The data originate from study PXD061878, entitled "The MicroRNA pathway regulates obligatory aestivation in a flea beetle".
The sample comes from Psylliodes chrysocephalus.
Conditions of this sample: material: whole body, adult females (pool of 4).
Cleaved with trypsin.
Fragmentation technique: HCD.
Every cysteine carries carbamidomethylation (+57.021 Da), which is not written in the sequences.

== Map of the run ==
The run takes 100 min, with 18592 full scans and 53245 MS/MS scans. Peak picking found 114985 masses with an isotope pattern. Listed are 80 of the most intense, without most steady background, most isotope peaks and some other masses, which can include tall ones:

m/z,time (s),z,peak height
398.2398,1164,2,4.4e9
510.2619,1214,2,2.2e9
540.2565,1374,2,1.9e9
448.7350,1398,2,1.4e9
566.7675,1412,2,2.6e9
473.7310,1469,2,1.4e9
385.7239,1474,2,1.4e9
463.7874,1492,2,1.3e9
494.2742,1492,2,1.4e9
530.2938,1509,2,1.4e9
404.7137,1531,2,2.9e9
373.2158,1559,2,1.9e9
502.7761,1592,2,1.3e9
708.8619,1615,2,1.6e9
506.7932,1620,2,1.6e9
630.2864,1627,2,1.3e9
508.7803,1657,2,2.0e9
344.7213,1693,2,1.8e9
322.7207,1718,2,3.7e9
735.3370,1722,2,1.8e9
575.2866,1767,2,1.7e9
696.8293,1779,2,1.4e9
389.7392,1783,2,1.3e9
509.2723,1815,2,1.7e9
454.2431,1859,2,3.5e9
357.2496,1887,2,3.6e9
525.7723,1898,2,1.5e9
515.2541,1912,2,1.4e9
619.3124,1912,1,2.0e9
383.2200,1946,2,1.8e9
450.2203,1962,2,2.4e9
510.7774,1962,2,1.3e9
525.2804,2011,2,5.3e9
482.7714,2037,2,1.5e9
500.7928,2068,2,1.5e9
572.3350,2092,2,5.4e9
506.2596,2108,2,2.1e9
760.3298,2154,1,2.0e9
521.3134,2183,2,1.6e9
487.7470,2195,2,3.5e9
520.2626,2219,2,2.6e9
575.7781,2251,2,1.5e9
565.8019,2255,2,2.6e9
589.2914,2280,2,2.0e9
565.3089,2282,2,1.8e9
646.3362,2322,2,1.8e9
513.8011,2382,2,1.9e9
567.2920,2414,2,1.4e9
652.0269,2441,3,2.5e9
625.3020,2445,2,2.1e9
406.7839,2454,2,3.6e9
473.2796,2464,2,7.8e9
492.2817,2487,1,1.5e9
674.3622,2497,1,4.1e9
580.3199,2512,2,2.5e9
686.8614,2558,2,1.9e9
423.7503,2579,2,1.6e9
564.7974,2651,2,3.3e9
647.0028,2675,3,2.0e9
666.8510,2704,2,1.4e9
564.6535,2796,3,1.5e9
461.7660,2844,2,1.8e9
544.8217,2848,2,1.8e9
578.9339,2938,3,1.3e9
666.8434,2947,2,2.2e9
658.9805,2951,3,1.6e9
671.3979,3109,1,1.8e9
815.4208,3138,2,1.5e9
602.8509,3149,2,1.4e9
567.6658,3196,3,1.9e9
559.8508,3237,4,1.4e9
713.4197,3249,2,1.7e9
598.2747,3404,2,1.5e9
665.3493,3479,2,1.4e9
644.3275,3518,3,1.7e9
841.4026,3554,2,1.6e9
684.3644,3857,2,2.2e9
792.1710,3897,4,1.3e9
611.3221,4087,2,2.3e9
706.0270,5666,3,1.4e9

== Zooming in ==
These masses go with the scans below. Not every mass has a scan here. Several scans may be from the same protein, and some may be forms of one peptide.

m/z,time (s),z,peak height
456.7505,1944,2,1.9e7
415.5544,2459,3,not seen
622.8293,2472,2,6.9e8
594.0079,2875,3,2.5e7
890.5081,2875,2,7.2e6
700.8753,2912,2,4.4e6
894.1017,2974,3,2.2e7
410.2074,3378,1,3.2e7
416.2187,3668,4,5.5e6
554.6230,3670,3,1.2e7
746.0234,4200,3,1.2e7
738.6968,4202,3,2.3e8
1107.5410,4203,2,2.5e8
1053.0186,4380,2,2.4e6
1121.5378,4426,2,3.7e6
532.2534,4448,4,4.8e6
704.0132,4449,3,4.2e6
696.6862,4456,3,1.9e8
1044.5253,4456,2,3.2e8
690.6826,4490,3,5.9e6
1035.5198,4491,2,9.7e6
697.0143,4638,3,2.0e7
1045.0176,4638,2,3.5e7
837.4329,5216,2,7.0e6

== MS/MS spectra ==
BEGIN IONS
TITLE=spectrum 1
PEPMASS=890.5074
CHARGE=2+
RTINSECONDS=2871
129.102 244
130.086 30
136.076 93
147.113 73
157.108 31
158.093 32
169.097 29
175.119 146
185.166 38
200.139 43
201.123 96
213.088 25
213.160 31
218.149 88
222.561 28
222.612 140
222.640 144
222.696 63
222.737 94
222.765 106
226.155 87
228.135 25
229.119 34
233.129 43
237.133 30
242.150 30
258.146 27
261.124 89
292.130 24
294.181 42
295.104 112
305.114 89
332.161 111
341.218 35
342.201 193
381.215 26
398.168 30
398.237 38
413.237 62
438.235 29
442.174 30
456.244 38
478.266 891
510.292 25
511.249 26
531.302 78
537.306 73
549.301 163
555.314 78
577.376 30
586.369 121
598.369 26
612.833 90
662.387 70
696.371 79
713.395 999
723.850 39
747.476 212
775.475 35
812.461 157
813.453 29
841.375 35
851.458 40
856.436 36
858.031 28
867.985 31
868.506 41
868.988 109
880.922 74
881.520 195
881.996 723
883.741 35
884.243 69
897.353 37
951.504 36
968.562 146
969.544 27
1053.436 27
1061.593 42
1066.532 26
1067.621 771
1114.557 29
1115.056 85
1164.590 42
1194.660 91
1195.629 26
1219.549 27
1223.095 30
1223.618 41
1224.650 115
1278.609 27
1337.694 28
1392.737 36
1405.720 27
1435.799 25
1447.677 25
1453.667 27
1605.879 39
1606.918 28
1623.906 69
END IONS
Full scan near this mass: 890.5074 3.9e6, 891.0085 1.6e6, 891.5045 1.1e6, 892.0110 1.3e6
Matched peaks: y1 +R 175.119; y5 586.369; y9 968.562; y10 +V 1067.621; y16 1623.906; b6 598.369; b7 +D 713.395; b8 +V 812.461; b12 1194.660; b14 +QI 1435.799; b16 +LG 1605.879; y1-18 157.108; y1-17 158.093; b7-17 696.371; p-17(2+) 881.996; internal GAI 242.150; internal GAIV 341.218; internal PVGEQ 511.249
Interpretation: RTGAIVDVPVGEQILGR - 90%

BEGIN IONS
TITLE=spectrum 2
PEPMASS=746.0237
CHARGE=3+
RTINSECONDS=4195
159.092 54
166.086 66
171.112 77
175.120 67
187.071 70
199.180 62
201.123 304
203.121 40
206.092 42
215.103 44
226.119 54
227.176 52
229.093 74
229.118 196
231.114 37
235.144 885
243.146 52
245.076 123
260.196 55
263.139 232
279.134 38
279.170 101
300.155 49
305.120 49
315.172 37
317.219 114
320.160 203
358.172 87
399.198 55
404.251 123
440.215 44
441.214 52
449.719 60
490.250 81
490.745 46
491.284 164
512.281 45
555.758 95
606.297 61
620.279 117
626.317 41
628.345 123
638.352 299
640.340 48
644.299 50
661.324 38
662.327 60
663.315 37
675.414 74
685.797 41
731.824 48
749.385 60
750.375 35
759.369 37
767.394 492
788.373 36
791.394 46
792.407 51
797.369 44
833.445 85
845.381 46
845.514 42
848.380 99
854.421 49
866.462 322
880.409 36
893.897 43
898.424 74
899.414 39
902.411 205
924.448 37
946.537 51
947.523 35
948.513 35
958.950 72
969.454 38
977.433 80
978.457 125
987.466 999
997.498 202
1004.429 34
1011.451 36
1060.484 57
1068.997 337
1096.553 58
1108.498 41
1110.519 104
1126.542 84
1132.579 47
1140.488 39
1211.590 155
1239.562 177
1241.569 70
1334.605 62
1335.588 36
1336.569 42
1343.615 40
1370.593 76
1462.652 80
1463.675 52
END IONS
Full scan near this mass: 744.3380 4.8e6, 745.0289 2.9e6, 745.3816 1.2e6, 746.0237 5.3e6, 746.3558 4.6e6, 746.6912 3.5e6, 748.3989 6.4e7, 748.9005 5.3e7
Matched peaks: y2 +LK 260.196; y3 +G 317.219; y4 +S 404.251; y5 +S 491.284; y6 +F 638.352; y7 +E 767.394; y8 +V 866.462; y9 +M 997.498; y10 +E 1126.542; y12 +AD(+21.98) 1334.605; y13 +Q 1462.652; y13(2+) 731.824; y14(2+) +I 788.373; y15(2+) +N 845.381; y16(2+) +N 902.411; y17(2+) +L 958.950; y18(2+) +G 987.466; y19(2+) +Y 1068.997; b2 +VY 263.139; b3 +G 320.160; b6 +LNN 661.324; b10 1110.519; b11 +E 1239.562; b12 +M 1370.593; y7-18 749.385; y7-17 750.375; y9-18(2+) 490.250; y9-17(2+) 490.745; y16-17(2+) 893.897; y18-18(2+) 978.457; y19-17(2+) 1060.484; b6-17 644.299; a2 235.144; internal GL 171.112; internal VE-28 201.123; internal MV-28 203.121; internal NN 229.093; internal VE 229.118; internal MV 231.114; internal GLNN 399.198
Interpretation: VYGLNNIQADEMVEFSSGLK, carrying a sodium ion in place of a proton (+21.982 Da) at an undetermined site - 90%

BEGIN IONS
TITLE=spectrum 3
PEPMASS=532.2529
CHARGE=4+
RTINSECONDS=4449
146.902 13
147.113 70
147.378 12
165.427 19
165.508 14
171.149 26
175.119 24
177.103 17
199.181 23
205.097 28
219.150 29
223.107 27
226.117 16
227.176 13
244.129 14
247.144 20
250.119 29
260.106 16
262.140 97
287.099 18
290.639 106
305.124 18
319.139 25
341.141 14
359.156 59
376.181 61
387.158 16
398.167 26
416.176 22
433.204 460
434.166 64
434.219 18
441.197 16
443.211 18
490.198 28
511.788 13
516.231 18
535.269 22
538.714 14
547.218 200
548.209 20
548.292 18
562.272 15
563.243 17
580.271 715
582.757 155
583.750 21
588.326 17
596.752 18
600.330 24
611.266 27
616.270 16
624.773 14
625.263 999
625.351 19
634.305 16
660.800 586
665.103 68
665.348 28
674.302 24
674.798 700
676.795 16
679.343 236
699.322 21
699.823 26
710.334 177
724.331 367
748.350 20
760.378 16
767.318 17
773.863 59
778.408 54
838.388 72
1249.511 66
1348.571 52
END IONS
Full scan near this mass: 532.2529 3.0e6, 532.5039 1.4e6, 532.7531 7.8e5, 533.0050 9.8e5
Matched peaks: y1 +K 147.113; y2 +D 262.140; y3 +N 376.181; y4 +G 433.204; y5 +F 580.271; y5(2+) 290.639; y6 +V 679.343; y7 +V 778.408; b3 +GMA 260.106; b12 1249.511; y2-18 244.129; y3-17 359.156; y4-17 416.176; y5-17 563.243; internal GND 287.099; internal FGN 319.139; internal FGND 434.166
Interpretation: GMALNLEPDNVGVVVFGNDK + a calcium ion in place of two protons (+37.947 Da) (site open) - 90%

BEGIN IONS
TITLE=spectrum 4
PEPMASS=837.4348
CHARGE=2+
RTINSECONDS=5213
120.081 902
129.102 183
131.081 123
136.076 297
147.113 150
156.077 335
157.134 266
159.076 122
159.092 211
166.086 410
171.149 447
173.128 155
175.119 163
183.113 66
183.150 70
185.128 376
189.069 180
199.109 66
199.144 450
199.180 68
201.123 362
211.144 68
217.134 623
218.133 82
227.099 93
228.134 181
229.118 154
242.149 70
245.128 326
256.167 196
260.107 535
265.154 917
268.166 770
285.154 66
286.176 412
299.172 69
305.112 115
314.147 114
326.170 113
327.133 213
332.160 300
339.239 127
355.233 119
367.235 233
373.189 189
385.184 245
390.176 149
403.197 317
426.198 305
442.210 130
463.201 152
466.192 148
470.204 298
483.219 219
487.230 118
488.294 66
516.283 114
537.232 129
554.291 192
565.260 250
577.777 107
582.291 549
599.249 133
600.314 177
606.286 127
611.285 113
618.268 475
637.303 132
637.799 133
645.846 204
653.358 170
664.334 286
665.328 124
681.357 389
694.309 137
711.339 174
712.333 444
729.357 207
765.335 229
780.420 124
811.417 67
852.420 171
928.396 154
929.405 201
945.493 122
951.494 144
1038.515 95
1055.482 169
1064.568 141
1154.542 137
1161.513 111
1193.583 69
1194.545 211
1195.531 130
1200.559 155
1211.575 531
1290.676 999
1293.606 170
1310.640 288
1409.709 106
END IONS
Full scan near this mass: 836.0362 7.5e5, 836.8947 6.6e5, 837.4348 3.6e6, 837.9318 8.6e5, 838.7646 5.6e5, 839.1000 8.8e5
Matched peaks: y1 +F 166.086; y2 +V 265.154; y9 945.493; b2 +GM 189.069; b3 +A 260.107; b4 +L 373.189; b5 +N 487.230; b6 +L 600.314; b7 +E 729.357; b10 +PDN 1055.482; b11 +V 1154.542; b12 +G 1211.575; b13 +V 1310.640; b14 +V 1409.709; b5-17 470.204; b7-18 711.339; b7-17 712.333; b12-17 1194.545; b13-17 1293.606; internal VGV 256.167; internal ALN 299.172; internal VGVV 355.233; internal PDNV 426.198; internal PDNVG 483.219; internal PDNVGV 582.291; immonium F 120.081
Interpretation: GMALNLEPDNVGVVVF - 99%

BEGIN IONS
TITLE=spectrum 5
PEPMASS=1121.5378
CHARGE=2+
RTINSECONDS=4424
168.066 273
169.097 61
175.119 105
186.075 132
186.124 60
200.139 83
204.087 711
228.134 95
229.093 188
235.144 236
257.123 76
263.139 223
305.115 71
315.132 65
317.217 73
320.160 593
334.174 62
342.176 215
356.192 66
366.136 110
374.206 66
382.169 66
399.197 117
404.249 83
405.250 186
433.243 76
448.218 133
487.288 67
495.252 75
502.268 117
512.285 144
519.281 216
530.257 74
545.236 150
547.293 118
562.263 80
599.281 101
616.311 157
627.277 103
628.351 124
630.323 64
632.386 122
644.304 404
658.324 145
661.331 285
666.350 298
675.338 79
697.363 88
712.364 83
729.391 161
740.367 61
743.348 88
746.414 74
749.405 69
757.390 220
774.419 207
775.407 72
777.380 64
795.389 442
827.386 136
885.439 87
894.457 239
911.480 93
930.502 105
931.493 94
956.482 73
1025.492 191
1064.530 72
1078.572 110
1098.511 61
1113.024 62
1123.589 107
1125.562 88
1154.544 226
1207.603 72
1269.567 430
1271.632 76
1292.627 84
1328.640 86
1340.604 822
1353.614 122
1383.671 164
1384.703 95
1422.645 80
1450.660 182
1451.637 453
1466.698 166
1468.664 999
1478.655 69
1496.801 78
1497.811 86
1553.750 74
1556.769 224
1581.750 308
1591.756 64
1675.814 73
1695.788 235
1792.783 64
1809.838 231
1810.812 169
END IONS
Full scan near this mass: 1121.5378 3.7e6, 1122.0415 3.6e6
Against scan 2, this peptide measures about 6.01 Da heavier. Recurring here: scan 2's b2, b3, b6, y3 and y4. Shifted by that mass: that scan's y12 to 1340.604, y13 to 1468.664.
Matched peaks: y3 +GLK 317.217; y4 +S 404.249; y5 +S(+27.99) 519.281; y6 +F 666.350; y7 +E 795.389; y8 +V 894.457; y9 +M 1025.492; y10 +E 1154.544; y11 +D 1269.567; y12 +A 1340.604; y13 +Q 1468.664; y14 +I 1581.750; y15 +N 1695.788; y16 +N 1809.838; b2 +VY 263.139; b3 +G 320.160; b4 +L 433.243; b5 +N 547.293; b6 +N 661.331; b7 +I 774.419; y7-18 777.380; y13-18 1450.660; y13-17 1451.637; y16-17 1792.783; b5-17 530.257; b6-17 644.304; b7-17 757.390; b8-17 885.439; b9-17 956.482; a2 235.144; a4 405.250; p-17(2+) 1113.024; internal LN-28 200.139; internal LN 228.134; internal NN 229.093; internal QAD 315.132; internal YGL 334.174; internal LNN 342.176; internal NIQ 356.192; internal GLNN 399.197; internal YGLN 448.218
Interpretation: VYGLNNIQADEMVEFS(+27.99)SGLK - 85%

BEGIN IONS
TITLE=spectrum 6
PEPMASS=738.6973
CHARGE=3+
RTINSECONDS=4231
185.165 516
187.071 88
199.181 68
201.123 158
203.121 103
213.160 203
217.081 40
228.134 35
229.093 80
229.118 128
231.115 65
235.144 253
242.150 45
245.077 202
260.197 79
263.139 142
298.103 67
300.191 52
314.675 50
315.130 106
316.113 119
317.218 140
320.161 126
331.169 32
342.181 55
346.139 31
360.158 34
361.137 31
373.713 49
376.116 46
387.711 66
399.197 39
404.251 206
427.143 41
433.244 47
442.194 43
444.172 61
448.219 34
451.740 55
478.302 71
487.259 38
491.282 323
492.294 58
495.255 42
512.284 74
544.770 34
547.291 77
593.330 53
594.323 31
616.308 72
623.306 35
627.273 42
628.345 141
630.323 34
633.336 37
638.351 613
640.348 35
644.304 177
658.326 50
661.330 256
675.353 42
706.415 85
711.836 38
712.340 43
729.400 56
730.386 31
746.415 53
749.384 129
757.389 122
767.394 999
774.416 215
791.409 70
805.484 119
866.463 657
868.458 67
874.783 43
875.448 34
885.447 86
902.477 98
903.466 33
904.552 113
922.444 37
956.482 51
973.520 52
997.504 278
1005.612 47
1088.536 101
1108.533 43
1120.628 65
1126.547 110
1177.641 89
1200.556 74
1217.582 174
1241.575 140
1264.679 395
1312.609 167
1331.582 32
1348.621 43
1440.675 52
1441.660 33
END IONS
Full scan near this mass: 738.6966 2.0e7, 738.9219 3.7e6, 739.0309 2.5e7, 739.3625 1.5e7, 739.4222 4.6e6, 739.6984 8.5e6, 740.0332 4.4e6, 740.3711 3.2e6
Against scan 2, the neutral mass is about 21.98 Da lighter. The peaks in common include that scan's y3, y4, y5, y6, y7, y8, y9 and y10. Moved by the same mass: that scan's b10 to 1088.536, b11 to 1217.582, b12 to 1348.621, y12 to 1312.609, y13 to 1440.675.
Matched peaks: y2 +LK 260.197; y3 +G 317.218; y4 +S 404.251; y5 +S 491.282; y6 +F 638.351; y7 +E 767.394; y8 +V 866.463; y9 +M 997.504; y10 +E 1126.547; y11 +D 1241.575; y12 +A 1312.609; y13 +Q 1440.675; b2 +VY 263.139; b3 +G 320.161; b4 +L 433.244; b5 +N 547.291; b6 +N 661.330; b7 +I 774.416; b8 +Q 902.477; b9 +A 973.520; b10 +D 1088.536; b11 +E 1217.582; b12 +M 1348.621; y3-17 300.191; y7-18 749.384; y10-18 1108.533; y13-18(2+) 711.836; b6-17 644.304; b7-17 757.389; b8-17 885.447; b9-17 956.482; b11-17 1200.556; a2 235.144; a6 633.336; a7 746.415; internal AD 187.071; internal VE-28 201.123; internal MV-28 203.121; internal DE-28 217.081; internal LN 228.134; internal NN 229.093; internal VE 229.118; internal MV 231.115; internal IQ 242.150; internal DE 245.077; internal ADE-18 298.103; internal QAD 315.130; internal ADE 316.113; internal LNN 342.181; internal EMV 360.158; internal DEM 376.116; internal GLNN 399.197; internal QADE 444.172; internal YGLN 448.219; y13-18(2+) iso1 712.340
Interpretation: VYGLNNIQADEMVEFSSGLK - 99%

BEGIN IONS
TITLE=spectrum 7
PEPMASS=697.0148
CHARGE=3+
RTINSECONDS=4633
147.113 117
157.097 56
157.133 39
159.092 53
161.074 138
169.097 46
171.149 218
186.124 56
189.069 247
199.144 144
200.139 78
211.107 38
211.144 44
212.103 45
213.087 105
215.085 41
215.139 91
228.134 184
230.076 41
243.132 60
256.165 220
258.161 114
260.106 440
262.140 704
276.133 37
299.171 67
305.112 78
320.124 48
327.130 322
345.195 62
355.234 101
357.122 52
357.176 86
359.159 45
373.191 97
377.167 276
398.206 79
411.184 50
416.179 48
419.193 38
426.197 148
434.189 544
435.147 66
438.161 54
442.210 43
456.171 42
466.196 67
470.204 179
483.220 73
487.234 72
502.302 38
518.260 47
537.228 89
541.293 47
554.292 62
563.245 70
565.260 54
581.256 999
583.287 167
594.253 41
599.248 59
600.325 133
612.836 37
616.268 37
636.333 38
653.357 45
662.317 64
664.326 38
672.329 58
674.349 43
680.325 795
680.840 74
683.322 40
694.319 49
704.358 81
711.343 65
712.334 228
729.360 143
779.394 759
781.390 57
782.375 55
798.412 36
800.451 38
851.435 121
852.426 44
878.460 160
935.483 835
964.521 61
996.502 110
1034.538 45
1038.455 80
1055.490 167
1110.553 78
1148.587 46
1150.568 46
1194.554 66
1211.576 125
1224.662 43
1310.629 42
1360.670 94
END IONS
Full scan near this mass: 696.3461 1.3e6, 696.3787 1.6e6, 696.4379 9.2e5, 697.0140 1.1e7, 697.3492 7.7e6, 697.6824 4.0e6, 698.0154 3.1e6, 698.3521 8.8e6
Against scan 3, the neutral mass is about 36.96 Da lighter. Recurring here: that scan's b3, y1 and y2.
Matched peaks: y1 +K 147.113; y2 +D 262.140; y3 +N(+0.98) 377.167; y4 +G 434.189; y5 +F 581.256; y6 +V 680.325; y7 +V 779.394; y8 +V 878.460; y9 +G 935.483; y11 +NV 1148.587; y13 +PD 1360.670; y13(2+) 680.840; b2 +GM 189.069; b3 +A 260.106; b4 +L 373.191; b5 +N 487.234; b7 +LE 729.360; b10 +PDN 1055.490; b12 +VG 1211.576; b13 +V 1310.629; y3-18 359.159; y4-18 416.179; y5-18 563.245; y6-18 662.317; y13-17(2+) 672.329; b5-17 470.204; b6-17 583.287; b7-18 711.343; b7-17 712.334; b10-17 1038.455; b12-17 1194.554; a2 161.074; a4 345.195; internal VG 157.097; internal VV-28 171.149; internal VV 199.144; internal LN-28 200.139; internal PD 213.087; internal LE-28 215.139; internal LN 228.134; internal DN 230.076; internal LE 243.132; internal VGV 256.165; internal ALN 299.171; internal FGN(+0.98) 320.124; internal PDN 327.130; internal VGVV 355.234; internal NLE 357.176; internal VFGN(+0.98) 419.193; internal PDNV 426.197; internal EPDN 456.171; internal PDNVG 483.220
Interpretation: GMALNLEPDNVGVVVFGN(+0.98)DK - 99%

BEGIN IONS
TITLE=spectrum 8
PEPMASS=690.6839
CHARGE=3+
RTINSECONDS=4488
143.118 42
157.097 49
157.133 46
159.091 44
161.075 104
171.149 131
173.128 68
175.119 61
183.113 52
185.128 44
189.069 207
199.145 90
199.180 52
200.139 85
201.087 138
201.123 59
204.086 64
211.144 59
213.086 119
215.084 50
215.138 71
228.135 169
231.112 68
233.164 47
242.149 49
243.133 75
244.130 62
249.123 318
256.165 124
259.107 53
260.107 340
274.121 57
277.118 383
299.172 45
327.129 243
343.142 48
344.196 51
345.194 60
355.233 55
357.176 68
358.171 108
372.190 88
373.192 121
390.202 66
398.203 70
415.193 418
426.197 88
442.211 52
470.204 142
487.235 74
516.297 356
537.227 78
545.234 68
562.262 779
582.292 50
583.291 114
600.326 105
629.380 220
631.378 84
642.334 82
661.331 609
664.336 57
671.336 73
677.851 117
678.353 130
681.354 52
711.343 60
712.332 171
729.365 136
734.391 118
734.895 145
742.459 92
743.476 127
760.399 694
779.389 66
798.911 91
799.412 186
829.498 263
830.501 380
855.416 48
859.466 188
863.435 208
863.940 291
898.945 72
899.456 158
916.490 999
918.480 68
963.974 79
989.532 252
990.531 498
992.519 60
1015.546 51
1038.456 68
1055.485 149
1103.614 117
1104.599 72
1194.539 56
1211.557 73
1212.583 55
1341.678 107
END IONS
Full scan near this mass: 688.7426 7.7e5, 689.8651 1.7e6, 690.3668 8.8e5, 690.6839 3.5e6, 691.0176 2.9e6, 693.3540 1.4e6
Compared with scan 7, the neutral mass is about 18.99 Da lighter. Recurring here: scan 7's b2, b3, b4, b5, b7, b10 and b12. Shifted by that mass: scan 7's y3 to 358.171, y4 to 415.193, y5 to 562.262, y6 to 661.331, y7 to 760.399.
Matched peaks: y2 +D(-18.01)K 244.130; y3 +N 358.171; y4 +G 415.193; y5 +F 562.262; y6 +V 661.331; y7 +V 760.399; y8 +V 859.466; y9 +G 916.490; y10 +V 1015.546; y13 +PDN 1341.678; y13(2+) 671.336; b2 +GM 189.069; b3 +A 260.107; b4 +L 373.192; b5 +N 487.235; b6 +L 600.326; b7 +E 729.365; b10 +PDN 1055.485; b12 +VG 1211.557; y5-17 545.234; y7-17(2+) 372.190; y9-17 899.456; b5-17 470.204; b6-17 583.291; b7-18 711.343; b7-17 712.332; b10-17 1038.456; b12-17 1194.539; a2 161.075; a4 345.194; internal VG 157.097; internal AL-28 157.133; internal VV-28 171.149; internal AL 185.128; internal VV 199.145; internal LN-28 200.139; internal PD 213.086; internal LE-28 215.138; internal LN 228.135; internal LE 243.133; internal VGV 256.165; internal ALN 299.172; internal PDN 327.129; internal VGVV 355.233; internal NLE 357.176; internal PDNV 426.197; internal PDNVGV 582.292
Interpretation: GMALNLEPDNVGVVVFGND(-18.01)K - 90%

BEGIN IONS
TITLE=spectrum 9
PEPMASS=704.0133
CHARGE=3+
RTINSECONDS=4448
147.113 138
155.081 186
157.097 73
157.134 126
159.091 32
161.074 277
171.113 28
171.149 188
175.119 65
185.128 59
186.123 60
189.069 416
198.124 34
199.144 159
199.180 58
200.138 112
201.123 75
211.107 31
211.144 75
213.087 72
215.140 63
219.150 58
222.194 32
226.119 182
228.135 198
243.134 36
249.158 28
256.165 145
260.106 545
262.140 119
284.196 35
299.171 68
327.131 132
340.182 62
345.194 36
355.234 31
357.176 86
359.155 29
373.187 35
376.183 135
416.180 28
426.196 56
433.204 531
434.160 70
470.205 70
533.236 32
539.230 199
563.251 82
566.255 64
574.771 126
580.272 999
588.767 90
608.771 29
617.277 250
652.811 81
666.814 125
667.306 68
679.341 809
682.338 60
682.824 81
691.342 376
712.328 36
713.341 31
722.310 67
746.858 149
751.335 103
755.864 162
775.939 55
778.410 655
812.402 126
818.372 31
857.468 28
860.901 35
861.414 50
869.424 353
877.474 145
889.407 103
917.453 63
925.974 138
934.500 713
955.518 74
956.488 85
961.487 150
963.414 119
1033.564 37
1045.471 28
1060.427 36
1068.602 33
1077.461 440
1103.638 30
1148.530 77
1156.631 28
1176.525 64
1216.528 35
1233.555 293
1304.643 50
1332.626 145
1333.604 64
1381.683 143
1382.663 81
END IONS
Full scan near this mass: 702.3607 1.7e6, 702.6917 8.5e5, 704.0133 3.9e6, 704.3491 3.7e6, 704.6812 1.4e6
Against scan 3, the neutral mass is about 15.96 Da lighter. Recurring here: scan 3's b3, y1, y2, y3, y4, y5, y6 and y7. Shifted by that mass: scan 3's b12 to 1233.555.
Matched peaks: y1 +K 147.113; y2 +D 262.140; y3 +N 376.183; y4 +G 433.204; y5 +F 580.272; y6 +V 679.341; y7 +V 778.410; y8 +V 877.474; y9 +G 934.500; y10 +V 1033.564; y13 +PD(+21.98)N 1381.683; y13(2+) 691.342; y14(2+) +E 755.864; y15(2+) +L 812.402; y16(2+) +N 869.424; y17(2+) +L 925.974; y18(2+) +A 961.487; b2 +GM 189.069; b3 +A 260.106; b4 +L 373.187; b9 963.414; b10 +N 1077.461; b11 +V 1176.525; b12 +G 1233.555; b13 +V 1332.626; y3-17 359.155; y4-17 416.180; y5-17 563.251; y13-18(2+) 682.338; y13-17(2+) 682.824; y14-18(2+) 746.858; y17-17(2+) 917.453; b5-17 470.205; b7-17 712.328; b10-17 1060.427; b12-17 1216.528; a2 161.074; a4 345.194; a11 1148.530; internal VG 157.097; internal AL-28 157.134; internal VV-28 171.149; internal AL 185.128; internal VV 199.144; internal LN-28 200.138; internal LE-28 215.140; internal LN 228.135; internal LE 243.134; internal VGV 256.165; internal ALN 299.171; internal VGVV 355.234; internal NLE 357.176
Interpretation: GMALNLEPDNVGVVVFGNDK + a sodium ion in place of a proton (+21.982 Da) (site open) - 90%

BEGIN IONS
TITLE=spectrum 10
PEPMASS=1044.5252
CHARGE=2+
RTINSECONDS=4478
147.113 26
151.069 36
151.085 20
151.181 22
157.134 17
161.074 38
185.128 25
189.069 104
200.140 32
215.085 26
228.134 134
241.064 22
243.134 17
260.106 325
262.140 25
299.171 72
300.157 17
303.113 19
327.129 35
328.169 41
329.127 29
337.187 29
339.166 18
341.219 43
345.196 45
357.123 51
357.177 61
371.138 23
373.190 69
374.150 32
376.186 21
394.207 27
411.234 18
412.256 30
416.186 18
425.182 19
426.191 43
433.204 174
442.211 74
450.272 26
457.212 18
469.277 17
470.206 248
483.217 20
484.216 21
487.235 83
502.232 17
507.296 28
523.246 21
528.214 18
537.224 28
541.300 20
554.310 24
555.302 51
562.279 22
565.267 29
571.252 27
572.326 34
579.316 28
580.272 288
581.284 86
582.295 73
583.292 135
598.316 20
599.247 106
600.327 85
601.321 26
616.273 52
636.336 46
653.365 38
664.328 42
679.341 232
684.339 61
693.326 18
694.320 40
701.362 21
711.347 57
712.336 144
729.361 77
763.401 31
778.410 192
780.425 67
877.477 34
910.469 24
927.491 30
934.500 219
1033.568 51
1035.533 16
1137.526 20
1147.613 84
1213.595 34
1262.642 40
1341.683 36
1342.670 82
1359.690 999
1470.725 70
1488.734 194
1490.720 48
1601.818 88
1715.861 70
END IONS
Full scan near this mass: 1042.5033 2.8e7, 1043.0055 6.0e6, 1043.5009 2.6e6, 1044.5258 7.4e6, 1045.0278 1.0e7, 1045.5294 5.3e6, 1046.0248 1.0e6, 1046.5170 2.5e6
Against scan 7, the neutral mass is about 0.99 Da lighter. The peaks in common include scan 7's b2, b3, b4, b5, b7, y1 and y2. Moved by the same mass: that scan's y3 to 376.186, y4 to 433.204, y5 to 580.272, y6 to 679.341, y7 to 778.410.
Matched peaks: y1 +K 147.113; y2 +D 262.140; y3 +N 376.186; y4 +G 433.204; y5 +F 580.272; y6 +V 679.341; y7 +V 778.410; y8 +V 877.477; y9 +G 934.500; y10 +V 1033.568; y11 +N 1147.613; y12 +D 1262.642; y13 +P 1359.690; y14 +E 1488.734; y15 +L 1601.818; y16 +N 1715.861; b2 +GM 189.069; b3 +A 260.106; b4 +L 373.190; b5 +N 487.235; b7 +LE 729.361; y13-18 1341.683; y13-17 1342.670; y14-18 1470.725; b5-17 470.206; b6-17 583.292; b7-18 711.347; b7-17 712.336; b11-17 1137.526; a2 161.074; a4 345.196; a7 701.362; internal AL-28 157.134; internal AL 185.128; internal LN-28 200.140; internal LN 228.134; internal LE 243.134; internal ALN 299.171; internal PDN 327.129; internal NLE-18 339.166; internal LNL 341.219; internal NLE 357.177; internal ALNL 412.256; internal PDNVG 483.217
Interpretation: GMALNLEPDNVGVVVFGNDK - 99%

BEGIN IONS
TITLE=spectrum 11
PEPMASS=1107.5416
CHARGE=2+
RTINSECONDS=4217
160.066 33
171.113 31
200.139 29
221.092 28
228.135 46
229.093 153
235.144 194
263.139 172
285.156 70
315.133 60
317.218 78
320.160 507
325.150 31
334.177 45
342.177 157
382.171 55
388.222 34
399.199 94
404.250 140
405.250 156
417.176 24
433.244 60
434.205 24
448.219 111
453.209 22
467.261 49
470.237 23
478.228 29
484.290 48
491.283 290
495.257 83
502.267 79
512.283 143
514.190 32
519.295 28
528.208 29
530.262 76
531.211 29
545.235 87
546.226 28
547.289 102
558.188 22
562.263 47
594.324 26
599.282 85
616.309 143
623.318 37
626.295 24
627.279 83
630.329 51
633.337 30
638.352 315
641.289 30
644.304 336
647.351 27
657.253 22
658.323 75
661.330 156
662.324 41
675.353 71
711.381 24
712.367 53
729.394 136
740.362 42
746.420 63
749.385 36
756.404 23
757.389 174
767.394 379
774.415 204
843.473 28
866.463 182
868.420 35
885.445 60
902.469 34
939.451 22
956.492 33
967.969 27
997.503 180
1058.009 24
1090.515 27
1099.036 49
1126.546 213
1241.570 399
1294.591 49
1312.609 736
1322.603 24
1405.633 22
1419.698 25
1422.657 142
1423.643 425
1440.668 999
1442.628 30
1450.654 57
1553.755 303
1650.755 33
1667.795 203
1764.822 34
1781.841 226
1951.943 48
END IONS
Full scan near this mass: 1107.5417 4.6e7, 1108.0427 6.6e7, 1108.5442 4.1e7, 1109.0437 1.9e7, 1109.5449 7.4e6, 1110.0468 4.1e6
The same neutral mass as scan 6, in a different charge state and at about the same time. Recurring here: that scan's y6, y7, y8, y9, y10, y11, y12 and y13.
Matched peaks: y3 +GLK 317.218; y4 +S 404.250; y5 +S 491.283; y6 +F 638.352; y7 +E 767.394; y8 +V 866.463; y9 +M 997.503; y10 +E 1126.546; y11 +D 1241.570; y12 +A 1312.609; y13 +Q 1440.668; y14 +I 1553.755; y15 +N 1667.795; y16 +N 1781.841; y18 +GL 1951.943; y19(2+) +Y 1058.009; b2 +VY 263.139; b3 +G 320.160; b4 +L 433.244; b5 +N 547.289; b6 +N 661.330; b7 +I 774.415; b8 +Q 902.469; y7-18 749.385; y12-18 1294.591; y13-18 1422.657; y13-17 1423.643; y15-17 1650.755; y16-17 1764.822; y17-17(2+) 939.451; y18-17(2+) 967.969; b5-17 530.262; b6-17 644.304; b7-18 756.404; b7-17 757.389; b8-17 885.445; b9-17 956.492; a2 235.144; a4 405.250; a5 519.295; a6 633.337; a7 746.420; p-17(2+) 1099.036; internal GL 171.113; internal LN-28 200.139; internal YG 221.092; internal LN 228.135; internal NN 229.093; internal GLN 285.156; internal YGL 334.177; internal LNN 342.177; internal GLNN 399.199; internal YGLN 448.219; internal NNIQ 470.237
Interpretation: VYGLNNIQADEMVEFSSGLK - 99%

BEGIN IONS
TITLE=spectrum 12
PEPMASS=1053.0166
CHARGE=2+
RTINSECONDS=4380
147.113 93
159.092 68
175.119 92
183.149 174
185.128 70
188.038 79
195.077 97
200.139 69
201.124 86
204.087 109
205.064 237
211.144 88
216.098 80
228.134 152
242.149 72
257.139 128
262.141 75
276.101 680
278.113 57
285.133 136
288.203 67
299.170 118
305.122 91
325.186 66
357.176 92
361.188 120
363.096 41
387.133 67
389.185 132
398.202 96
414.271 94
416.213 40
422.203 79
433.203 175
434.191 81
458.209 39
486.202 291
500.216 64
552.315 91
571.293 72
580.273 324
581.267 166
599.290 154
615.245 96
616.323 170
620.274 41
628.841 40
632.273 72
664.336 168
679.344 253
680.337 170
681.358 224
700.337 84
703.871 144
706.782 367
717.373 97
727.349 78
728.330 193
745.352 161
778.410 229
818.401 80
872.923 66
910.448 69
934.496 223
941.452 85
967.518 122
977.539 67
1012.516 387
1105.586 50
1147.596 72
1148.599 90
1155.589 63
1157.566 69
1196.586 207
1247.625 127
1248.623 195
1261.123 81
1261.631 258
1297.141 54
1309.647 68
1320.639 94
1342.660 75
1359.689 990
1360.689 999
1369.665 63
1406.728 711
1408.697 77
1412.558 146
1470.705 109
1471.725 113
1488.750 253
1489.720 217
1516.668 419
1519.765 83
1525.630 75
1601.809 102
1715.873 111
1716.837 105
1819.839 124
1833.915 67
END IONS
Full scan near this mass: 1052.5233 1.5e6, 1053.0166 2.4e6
Against scan 7, the neutral mass is about 16.00 Da heavier. Shared peaks include that scan's y1, y2, y11 and y13. Moved by the same mass: that scan's b2 to 205.064, b3 to 276.101, b4 to 389.185, b7 to 745.352.
Matched peaks: y1 +K 147.113; y2 +D 262.141; y4 +GN 433.203; y5 +F 580.273; y6 +V 679.344; y7 +V 778.410; y9 +GV 934.496; y11 +N(+0.98)V 1148.599; y13 +PD 1360.689; y14 +E 1489.720; y16 +NL 1716.837; b2 +GM(+15.99) 205.064; b3 +A 276.101; b4 +L 389.185; b6 +NL 616.323; b7 +E 745.352; y13-18 1342.660; y14-18 1471.725; b4-64 325.186; b5-17 486.202; b6-64 552.315; b6-17 599.290; b7-64 681.358; b7-18 727.349; b7-17 728.330; b14-18 1408.697; a4 361.188; internal ALN 299.170; internal NLE 357.176
Interpretation: GM(+15.99)ALNLEPDN(+0.98)VGVVVFGNDK - 70% / GM(+15.99)ALNLEPDNVGVVVFGNDK with an M+1 precursor - 30%
The extra dalton could be deamidation or an isotope peak.

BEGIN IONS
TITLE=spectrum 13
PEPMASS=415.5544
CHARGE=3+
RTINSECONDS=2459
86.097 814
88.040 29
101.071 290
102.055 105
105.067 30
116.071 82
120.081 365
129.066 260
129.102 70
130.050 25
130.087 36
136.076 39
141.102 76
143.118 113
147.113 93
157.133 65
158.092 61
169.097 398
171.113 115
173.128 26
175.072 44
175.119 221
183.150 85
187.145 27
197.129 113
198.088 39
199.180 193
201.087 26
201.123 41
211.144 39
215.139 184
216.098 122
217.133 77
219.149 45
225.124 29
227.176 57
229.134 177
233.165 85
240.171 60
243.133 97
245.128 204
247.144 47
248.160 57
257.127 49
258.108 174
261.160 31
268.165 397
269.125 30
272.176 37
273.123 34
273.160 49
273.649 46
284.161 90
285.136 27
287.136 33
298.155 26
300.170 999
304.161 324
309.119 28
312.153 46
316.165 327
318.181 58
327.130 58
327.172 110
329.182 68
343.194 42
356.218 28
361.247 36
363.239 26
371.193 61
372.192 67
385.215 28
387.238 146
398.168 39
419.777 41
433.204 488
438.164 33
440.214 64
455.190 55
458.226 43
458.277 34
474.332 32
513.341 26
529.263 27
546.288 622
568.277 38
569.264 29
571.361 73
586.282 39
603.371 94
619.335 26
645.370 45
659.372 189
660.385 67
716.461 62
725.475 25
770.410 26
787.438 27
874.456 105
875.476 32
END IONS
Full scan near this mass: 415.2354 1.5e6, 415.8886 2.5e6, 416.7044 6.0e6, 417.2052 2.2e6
Matched peaks: y1 +R 175.119; y2 +E 304.161; y3 +E 433.204; y4 +L 546.288; y4(2+) 273.649; y5 +I 659.372; y7 +SQ 874.456; b2 +GA 129.066; b3 +E 258.108; b4 +I 371.193; b5 +S 458.226; b6 +Q 586.282; y1-17 158.092; y2-17 287.136; y4-17 529.263; y6-17 770.410; y6-18(2+) 385.215; b5-18 440.214; b6-18 568.277; a2 101.071; internal ISQ 329.182; internal ILE 356.218; immonium L/I 86.097; immonium E 102.055
Interpretation: GAEISQILEER - 99%

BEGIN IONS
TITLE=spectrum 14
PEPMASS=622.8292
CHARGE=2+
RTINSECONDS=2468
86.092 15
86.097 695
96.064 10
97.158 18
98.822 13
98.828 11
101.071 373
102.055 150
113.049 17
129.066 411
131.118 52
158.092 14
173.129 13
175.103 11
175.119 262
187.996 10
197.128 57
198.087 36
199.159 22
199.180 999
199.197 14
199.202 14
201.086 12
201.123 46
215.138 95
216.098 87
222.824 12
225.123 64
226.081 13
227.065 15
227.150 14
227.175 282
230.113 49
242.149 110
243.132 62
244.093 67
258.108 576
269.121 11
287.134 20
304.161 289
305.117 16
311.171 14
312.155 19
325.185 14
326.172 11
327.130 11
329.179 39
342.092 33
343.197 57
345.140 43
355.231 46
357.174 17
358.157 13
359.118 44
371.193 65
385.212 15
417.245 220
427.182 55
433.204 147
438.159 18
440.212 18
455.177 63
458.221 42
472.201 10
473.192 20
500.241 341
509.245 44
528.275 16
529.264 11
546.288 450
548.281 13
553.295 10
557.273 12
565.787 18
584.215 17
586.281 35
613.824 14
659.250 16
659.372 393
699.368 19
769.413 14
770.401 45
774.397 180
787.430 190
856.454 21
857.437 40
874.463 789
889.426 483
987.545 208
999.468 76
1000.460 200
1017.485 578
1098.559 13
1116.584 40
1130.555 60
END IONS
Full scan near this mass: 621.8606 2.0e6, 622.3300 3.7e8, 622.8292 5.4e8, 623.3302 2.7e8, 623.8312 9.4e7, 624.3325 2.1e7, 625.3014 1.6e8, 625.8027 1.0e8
The same neutral mass as scan 13, at another charge and at about the same time. Shared peaks include that scan's b5, b6, y1, y2, y3, y4, y5 and y7.
Matched peaks: y1 +R 175.119; y2 +E 304.161; y3 +E 433.204; y4 +L 546.288; y5 +I 659.372; y6 +Q 787.430; y7 +S 874.463; y8 +I 987.545; y9 +E 1116.584; b2 +GA 129.066; b3 +E 258.108; b4 +I 371.193; b5 +S 458.221; b6 +Q 586.281; b7 +I 699.368; y1-17 158.092; y2-17 287.134; y4-18 528.275; y4-17 529.264; y6-18 769.413; y6-17 770.401; y6-18(2+) 385.212; y7-18 856.454; y7-17 857.437; b5-18 440.212; a2 101.071; a3 230.113; a4 343.197; p-18(2+) 613.824; internal IS-28 173.129; internal SQ-18 198.087; internal IL-28 199.180; internal AE 201.086; internal IS 201.123; internal EI-28 215.138; internal SQ 216.098; internal EI-18 225.123; internal IL 227.175; internal QI 242.149; internal EI 243.132; internal ISQ-18 311.171; internal ISQ 329.179; internal QIL 355.231; immonium L/I 86.097; immonium E 102.055
Interpretation: GAEISQILEER - 99%

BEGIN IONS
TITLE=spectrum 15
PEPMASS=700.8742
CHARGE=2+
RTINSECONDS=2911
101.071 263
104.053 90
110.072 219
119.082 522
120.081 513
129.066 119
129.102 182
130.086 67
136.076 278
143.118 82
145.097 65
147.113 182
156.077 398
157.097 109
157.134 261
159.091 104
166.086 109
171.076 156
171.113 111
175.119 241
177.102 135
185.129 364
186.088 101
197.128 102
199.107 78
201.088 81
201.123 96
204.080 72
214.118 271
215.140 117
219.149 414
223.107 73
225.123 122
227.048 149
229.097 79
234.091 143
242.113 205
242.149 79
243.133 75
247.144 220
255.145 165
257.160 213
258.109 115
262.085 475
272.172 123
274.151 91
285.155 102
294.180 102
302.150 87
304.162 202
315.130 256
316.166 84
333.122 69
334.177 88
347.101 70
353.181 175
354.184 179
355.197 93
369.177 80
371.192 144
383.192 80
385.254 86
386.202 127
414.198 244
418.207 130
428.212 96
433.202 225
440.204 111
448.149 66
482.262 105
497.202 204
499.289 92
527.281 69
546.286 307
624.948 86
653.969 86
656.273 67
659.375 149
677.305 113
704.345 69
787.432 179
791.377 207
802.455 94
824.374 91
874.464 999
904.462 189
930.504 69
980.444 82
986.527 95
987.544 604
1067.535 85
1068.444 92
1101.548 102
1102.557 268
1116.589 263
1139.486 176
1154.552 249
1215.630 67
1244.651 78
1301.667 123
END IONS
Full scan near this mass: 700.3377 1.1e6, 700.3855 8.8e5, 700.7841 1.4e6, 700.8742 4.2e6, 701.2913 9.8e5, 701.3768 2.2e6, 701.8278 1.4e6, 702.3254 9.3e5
Compared with scan 14, the neutral mass is about 156.09 Da heavier. Shared peaks include that scan's y2, y3, y4, y5, y6, y7, y8 and y9.
Matched peaks: y1 +R 175.119; y2 +E 304.162; y3 +E 433.202; y4 +L 546.286; y5 +I 659.375; y6 +Q 787.432; y7 +S 874.464; y8 +I 987.544; y9 +E 1116.589; y11 +GA 1244.651; immonium Q 101.071
Interpretation: RGAEISQILEER - 90%

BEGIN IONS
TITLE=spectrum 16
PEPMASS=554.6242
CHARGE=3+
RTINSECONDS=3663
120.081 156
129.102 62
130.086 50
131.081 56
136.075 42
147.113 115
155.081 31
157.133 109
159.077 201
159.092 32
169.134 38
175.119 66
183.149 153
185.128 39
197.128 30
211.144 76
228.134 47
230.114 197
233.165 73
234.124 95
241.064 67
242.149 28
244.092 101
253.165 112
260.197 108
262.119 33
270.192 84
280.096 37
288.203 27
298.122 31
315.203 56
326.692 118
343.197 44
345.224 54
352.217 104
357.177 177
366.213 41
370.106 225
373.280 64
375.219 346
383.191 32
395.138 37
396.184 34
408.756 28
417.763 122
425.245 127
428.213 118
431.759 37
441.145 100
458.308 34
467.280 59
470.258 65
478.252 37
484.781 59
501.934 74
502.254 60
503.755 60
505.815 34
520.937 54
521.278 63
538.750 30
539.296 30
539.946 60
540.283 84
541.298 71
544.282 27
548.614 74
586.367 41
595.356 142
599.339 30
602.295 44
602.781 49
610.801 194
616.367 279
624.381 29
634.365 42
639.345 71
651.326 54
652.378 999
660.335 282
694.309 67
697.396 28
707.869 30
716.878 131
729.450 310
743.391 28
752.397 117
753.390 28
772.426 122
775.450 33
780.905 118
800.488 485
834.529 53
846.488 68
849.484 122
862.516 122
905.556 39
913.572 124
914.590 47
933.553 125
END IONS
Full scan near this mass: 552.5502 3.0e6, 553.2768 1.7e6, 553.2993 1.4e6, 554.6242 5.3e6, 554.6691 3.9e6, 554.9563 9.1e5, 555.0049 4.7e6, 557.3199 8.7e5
Against scan 1, the neutral mass is about 118.15 Da lighter. Shared peaks include scan 1's y1 and y5. Shifted by that mass: scan 1's b8 to 694.309 (b7 here).
Matched peaks: y1 +R 175.119; y3 +LG 345.224; y4 +I 458.308; y5 +Q 586.367; y7 +GE 772.426; y9(2+) +PV 484.781; y11(2+) +D(+37.95)V 610.801; y12(2+) +V 660.335; y13(2+) +I 716.878; y13(3+) 478.252; y14(2+) +A 752.397; y14(3+) 501.934; y15(2+) +G 780.905; y15(3+) 520.937; b2 +TG 159.077; b3 +A 230.114; b4 +I 343.197; b7 +VD(+37.95)V 694.309; y6-18 697.396; y12-18(2+) 651.326; y13-18(2+) 707.869; y14-18(2+) 743.391; a2 131.081; a4 315.203; p-18(3+) 548.614; internal GAI 242.149; internal PVGE 383.191; internal GEQI 428.213
Interpretation: TGAIVDVPVGEQILGR and a calcium ion in place of two protons (+37.947 Da), position not fixed by the fragments - 90%

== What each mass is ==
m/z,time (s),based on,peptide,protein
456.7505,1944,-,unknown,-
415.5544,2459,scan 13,GAEISQILEER,ATP synthase subunit alpha (A0A9P0DC57)
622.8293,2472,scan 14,GAEISQILEER,ATP synthase subunit alpha (A0A9P0DC57)
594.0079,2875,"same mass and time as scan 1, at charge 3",RTGAIVDVPVGEQILGR,ATP synthase subunit alpha (A0A9P0DC57)
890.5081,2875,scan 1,RTGAIVDVPVGEQILGR,ATP synthase subunit alpha (A0A9P0DC57)
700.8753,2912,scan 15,RGAEISQILEER,ATP synthase subunit alpha (A0A9P0DC57)
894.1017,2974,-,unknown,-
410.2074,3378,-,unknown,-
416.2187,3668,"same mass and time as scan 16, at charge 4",TGAIVDVPVGEQILGR with a calcium ion in place of two protons (+37.947 Da); the site is not settled,ATP synthase subunit alpha (A0A9P0DC57)
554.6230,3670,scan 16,"TGAIVDVPVGEQILGR and a calcium ion in place of two protons (+37.947 Da), position not fixed by the fragments",ATP synthase subunit alpha (A0A9P0DC57)
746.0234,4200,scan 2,VYGLNNIQADEMVEFSSGLK with a sodium ion in place of a proton (+21.982 Da); the site is not settled,ATP synthase subunit alpha (A0A9P0DC57)
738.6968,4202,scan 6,VYGLNNIQADEMVEFSSGLK,ATP synthase subunit alpha (A0A9P0DC57)
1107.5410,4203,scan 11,VYGLNNIQADEMVEFSSGLK,ATP synthase subunit alpha (A0A9P0DC57)
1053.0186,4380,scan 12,GM(+15.99)ALNLEPDN(+0.98)VGVVVFGNDK (uncertain),ATP synthase subunit alpha (A0A9P0DC57)
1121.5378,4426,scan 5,VYGLNNIQADEMVEFS(+27.99)SGLK,ATP synthase subunit alpha (A0A9P0DC57)
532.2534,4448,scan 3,GMALNLEPDNVGVVVFGNDK with a calcium ion in place of two protons (+37.947 Da); the site is not settled,ATP synthase subunit alpha (A0A9P0DC57)
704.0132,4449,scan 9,GMALNLEPDNVGVVVFGNDK with a sodium ion in place of a proton (+21.982 Da) (unlocalised),ATP synthase subunit alpha (A0A9P0DC57)
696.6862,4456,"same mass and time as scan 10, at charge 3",GMALNLEPDNVGVVVFGNDK,ATP synthase subunit alpha (A0A9P0DC57)
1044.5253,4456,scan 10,GMALNLEPDNVGVVVFGNDK,ATP synthase subunit alpha (A0A9P0DC57)
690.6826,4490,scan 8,GMALNLEPDNVGVVVFGND(-18.01)K,ATP synthase subunit alpha (A0A9P0DC57)
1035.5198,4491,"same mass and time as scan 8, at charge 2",GMALNLEPDNVGVVVFGND(-18.01)K,ATP synthase subunit alpha (A0A9P0DC57)
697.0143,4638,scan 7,GMALNLEPDNVGVVVFGN(+0.98)DK,ATP synthase subunit alpha (A0A9P0DC57)
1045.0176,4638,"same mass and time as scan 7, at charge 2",GMALNLEPDNVGVVVFGN(+0.98)DK,ATP synthase subunit alpha (A0A9P0DC57)
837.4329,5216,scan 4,GMALNLEPDNVGVVVF,ATP synthase subunit alpha (A0A9P0DC57)

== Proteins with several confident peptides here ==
- Scans 1, 2, 3, 4, 5, 6, 7, 8, 9, 10, 11, 12, 13, 14, 15 and 16: 7 peptides of ATP synthase subunit alpha (PSYICH_LOCUS15136, A0A9P0DC57). These scans cover residues 45-56, 82-121 and 131-147 of its 551 residues.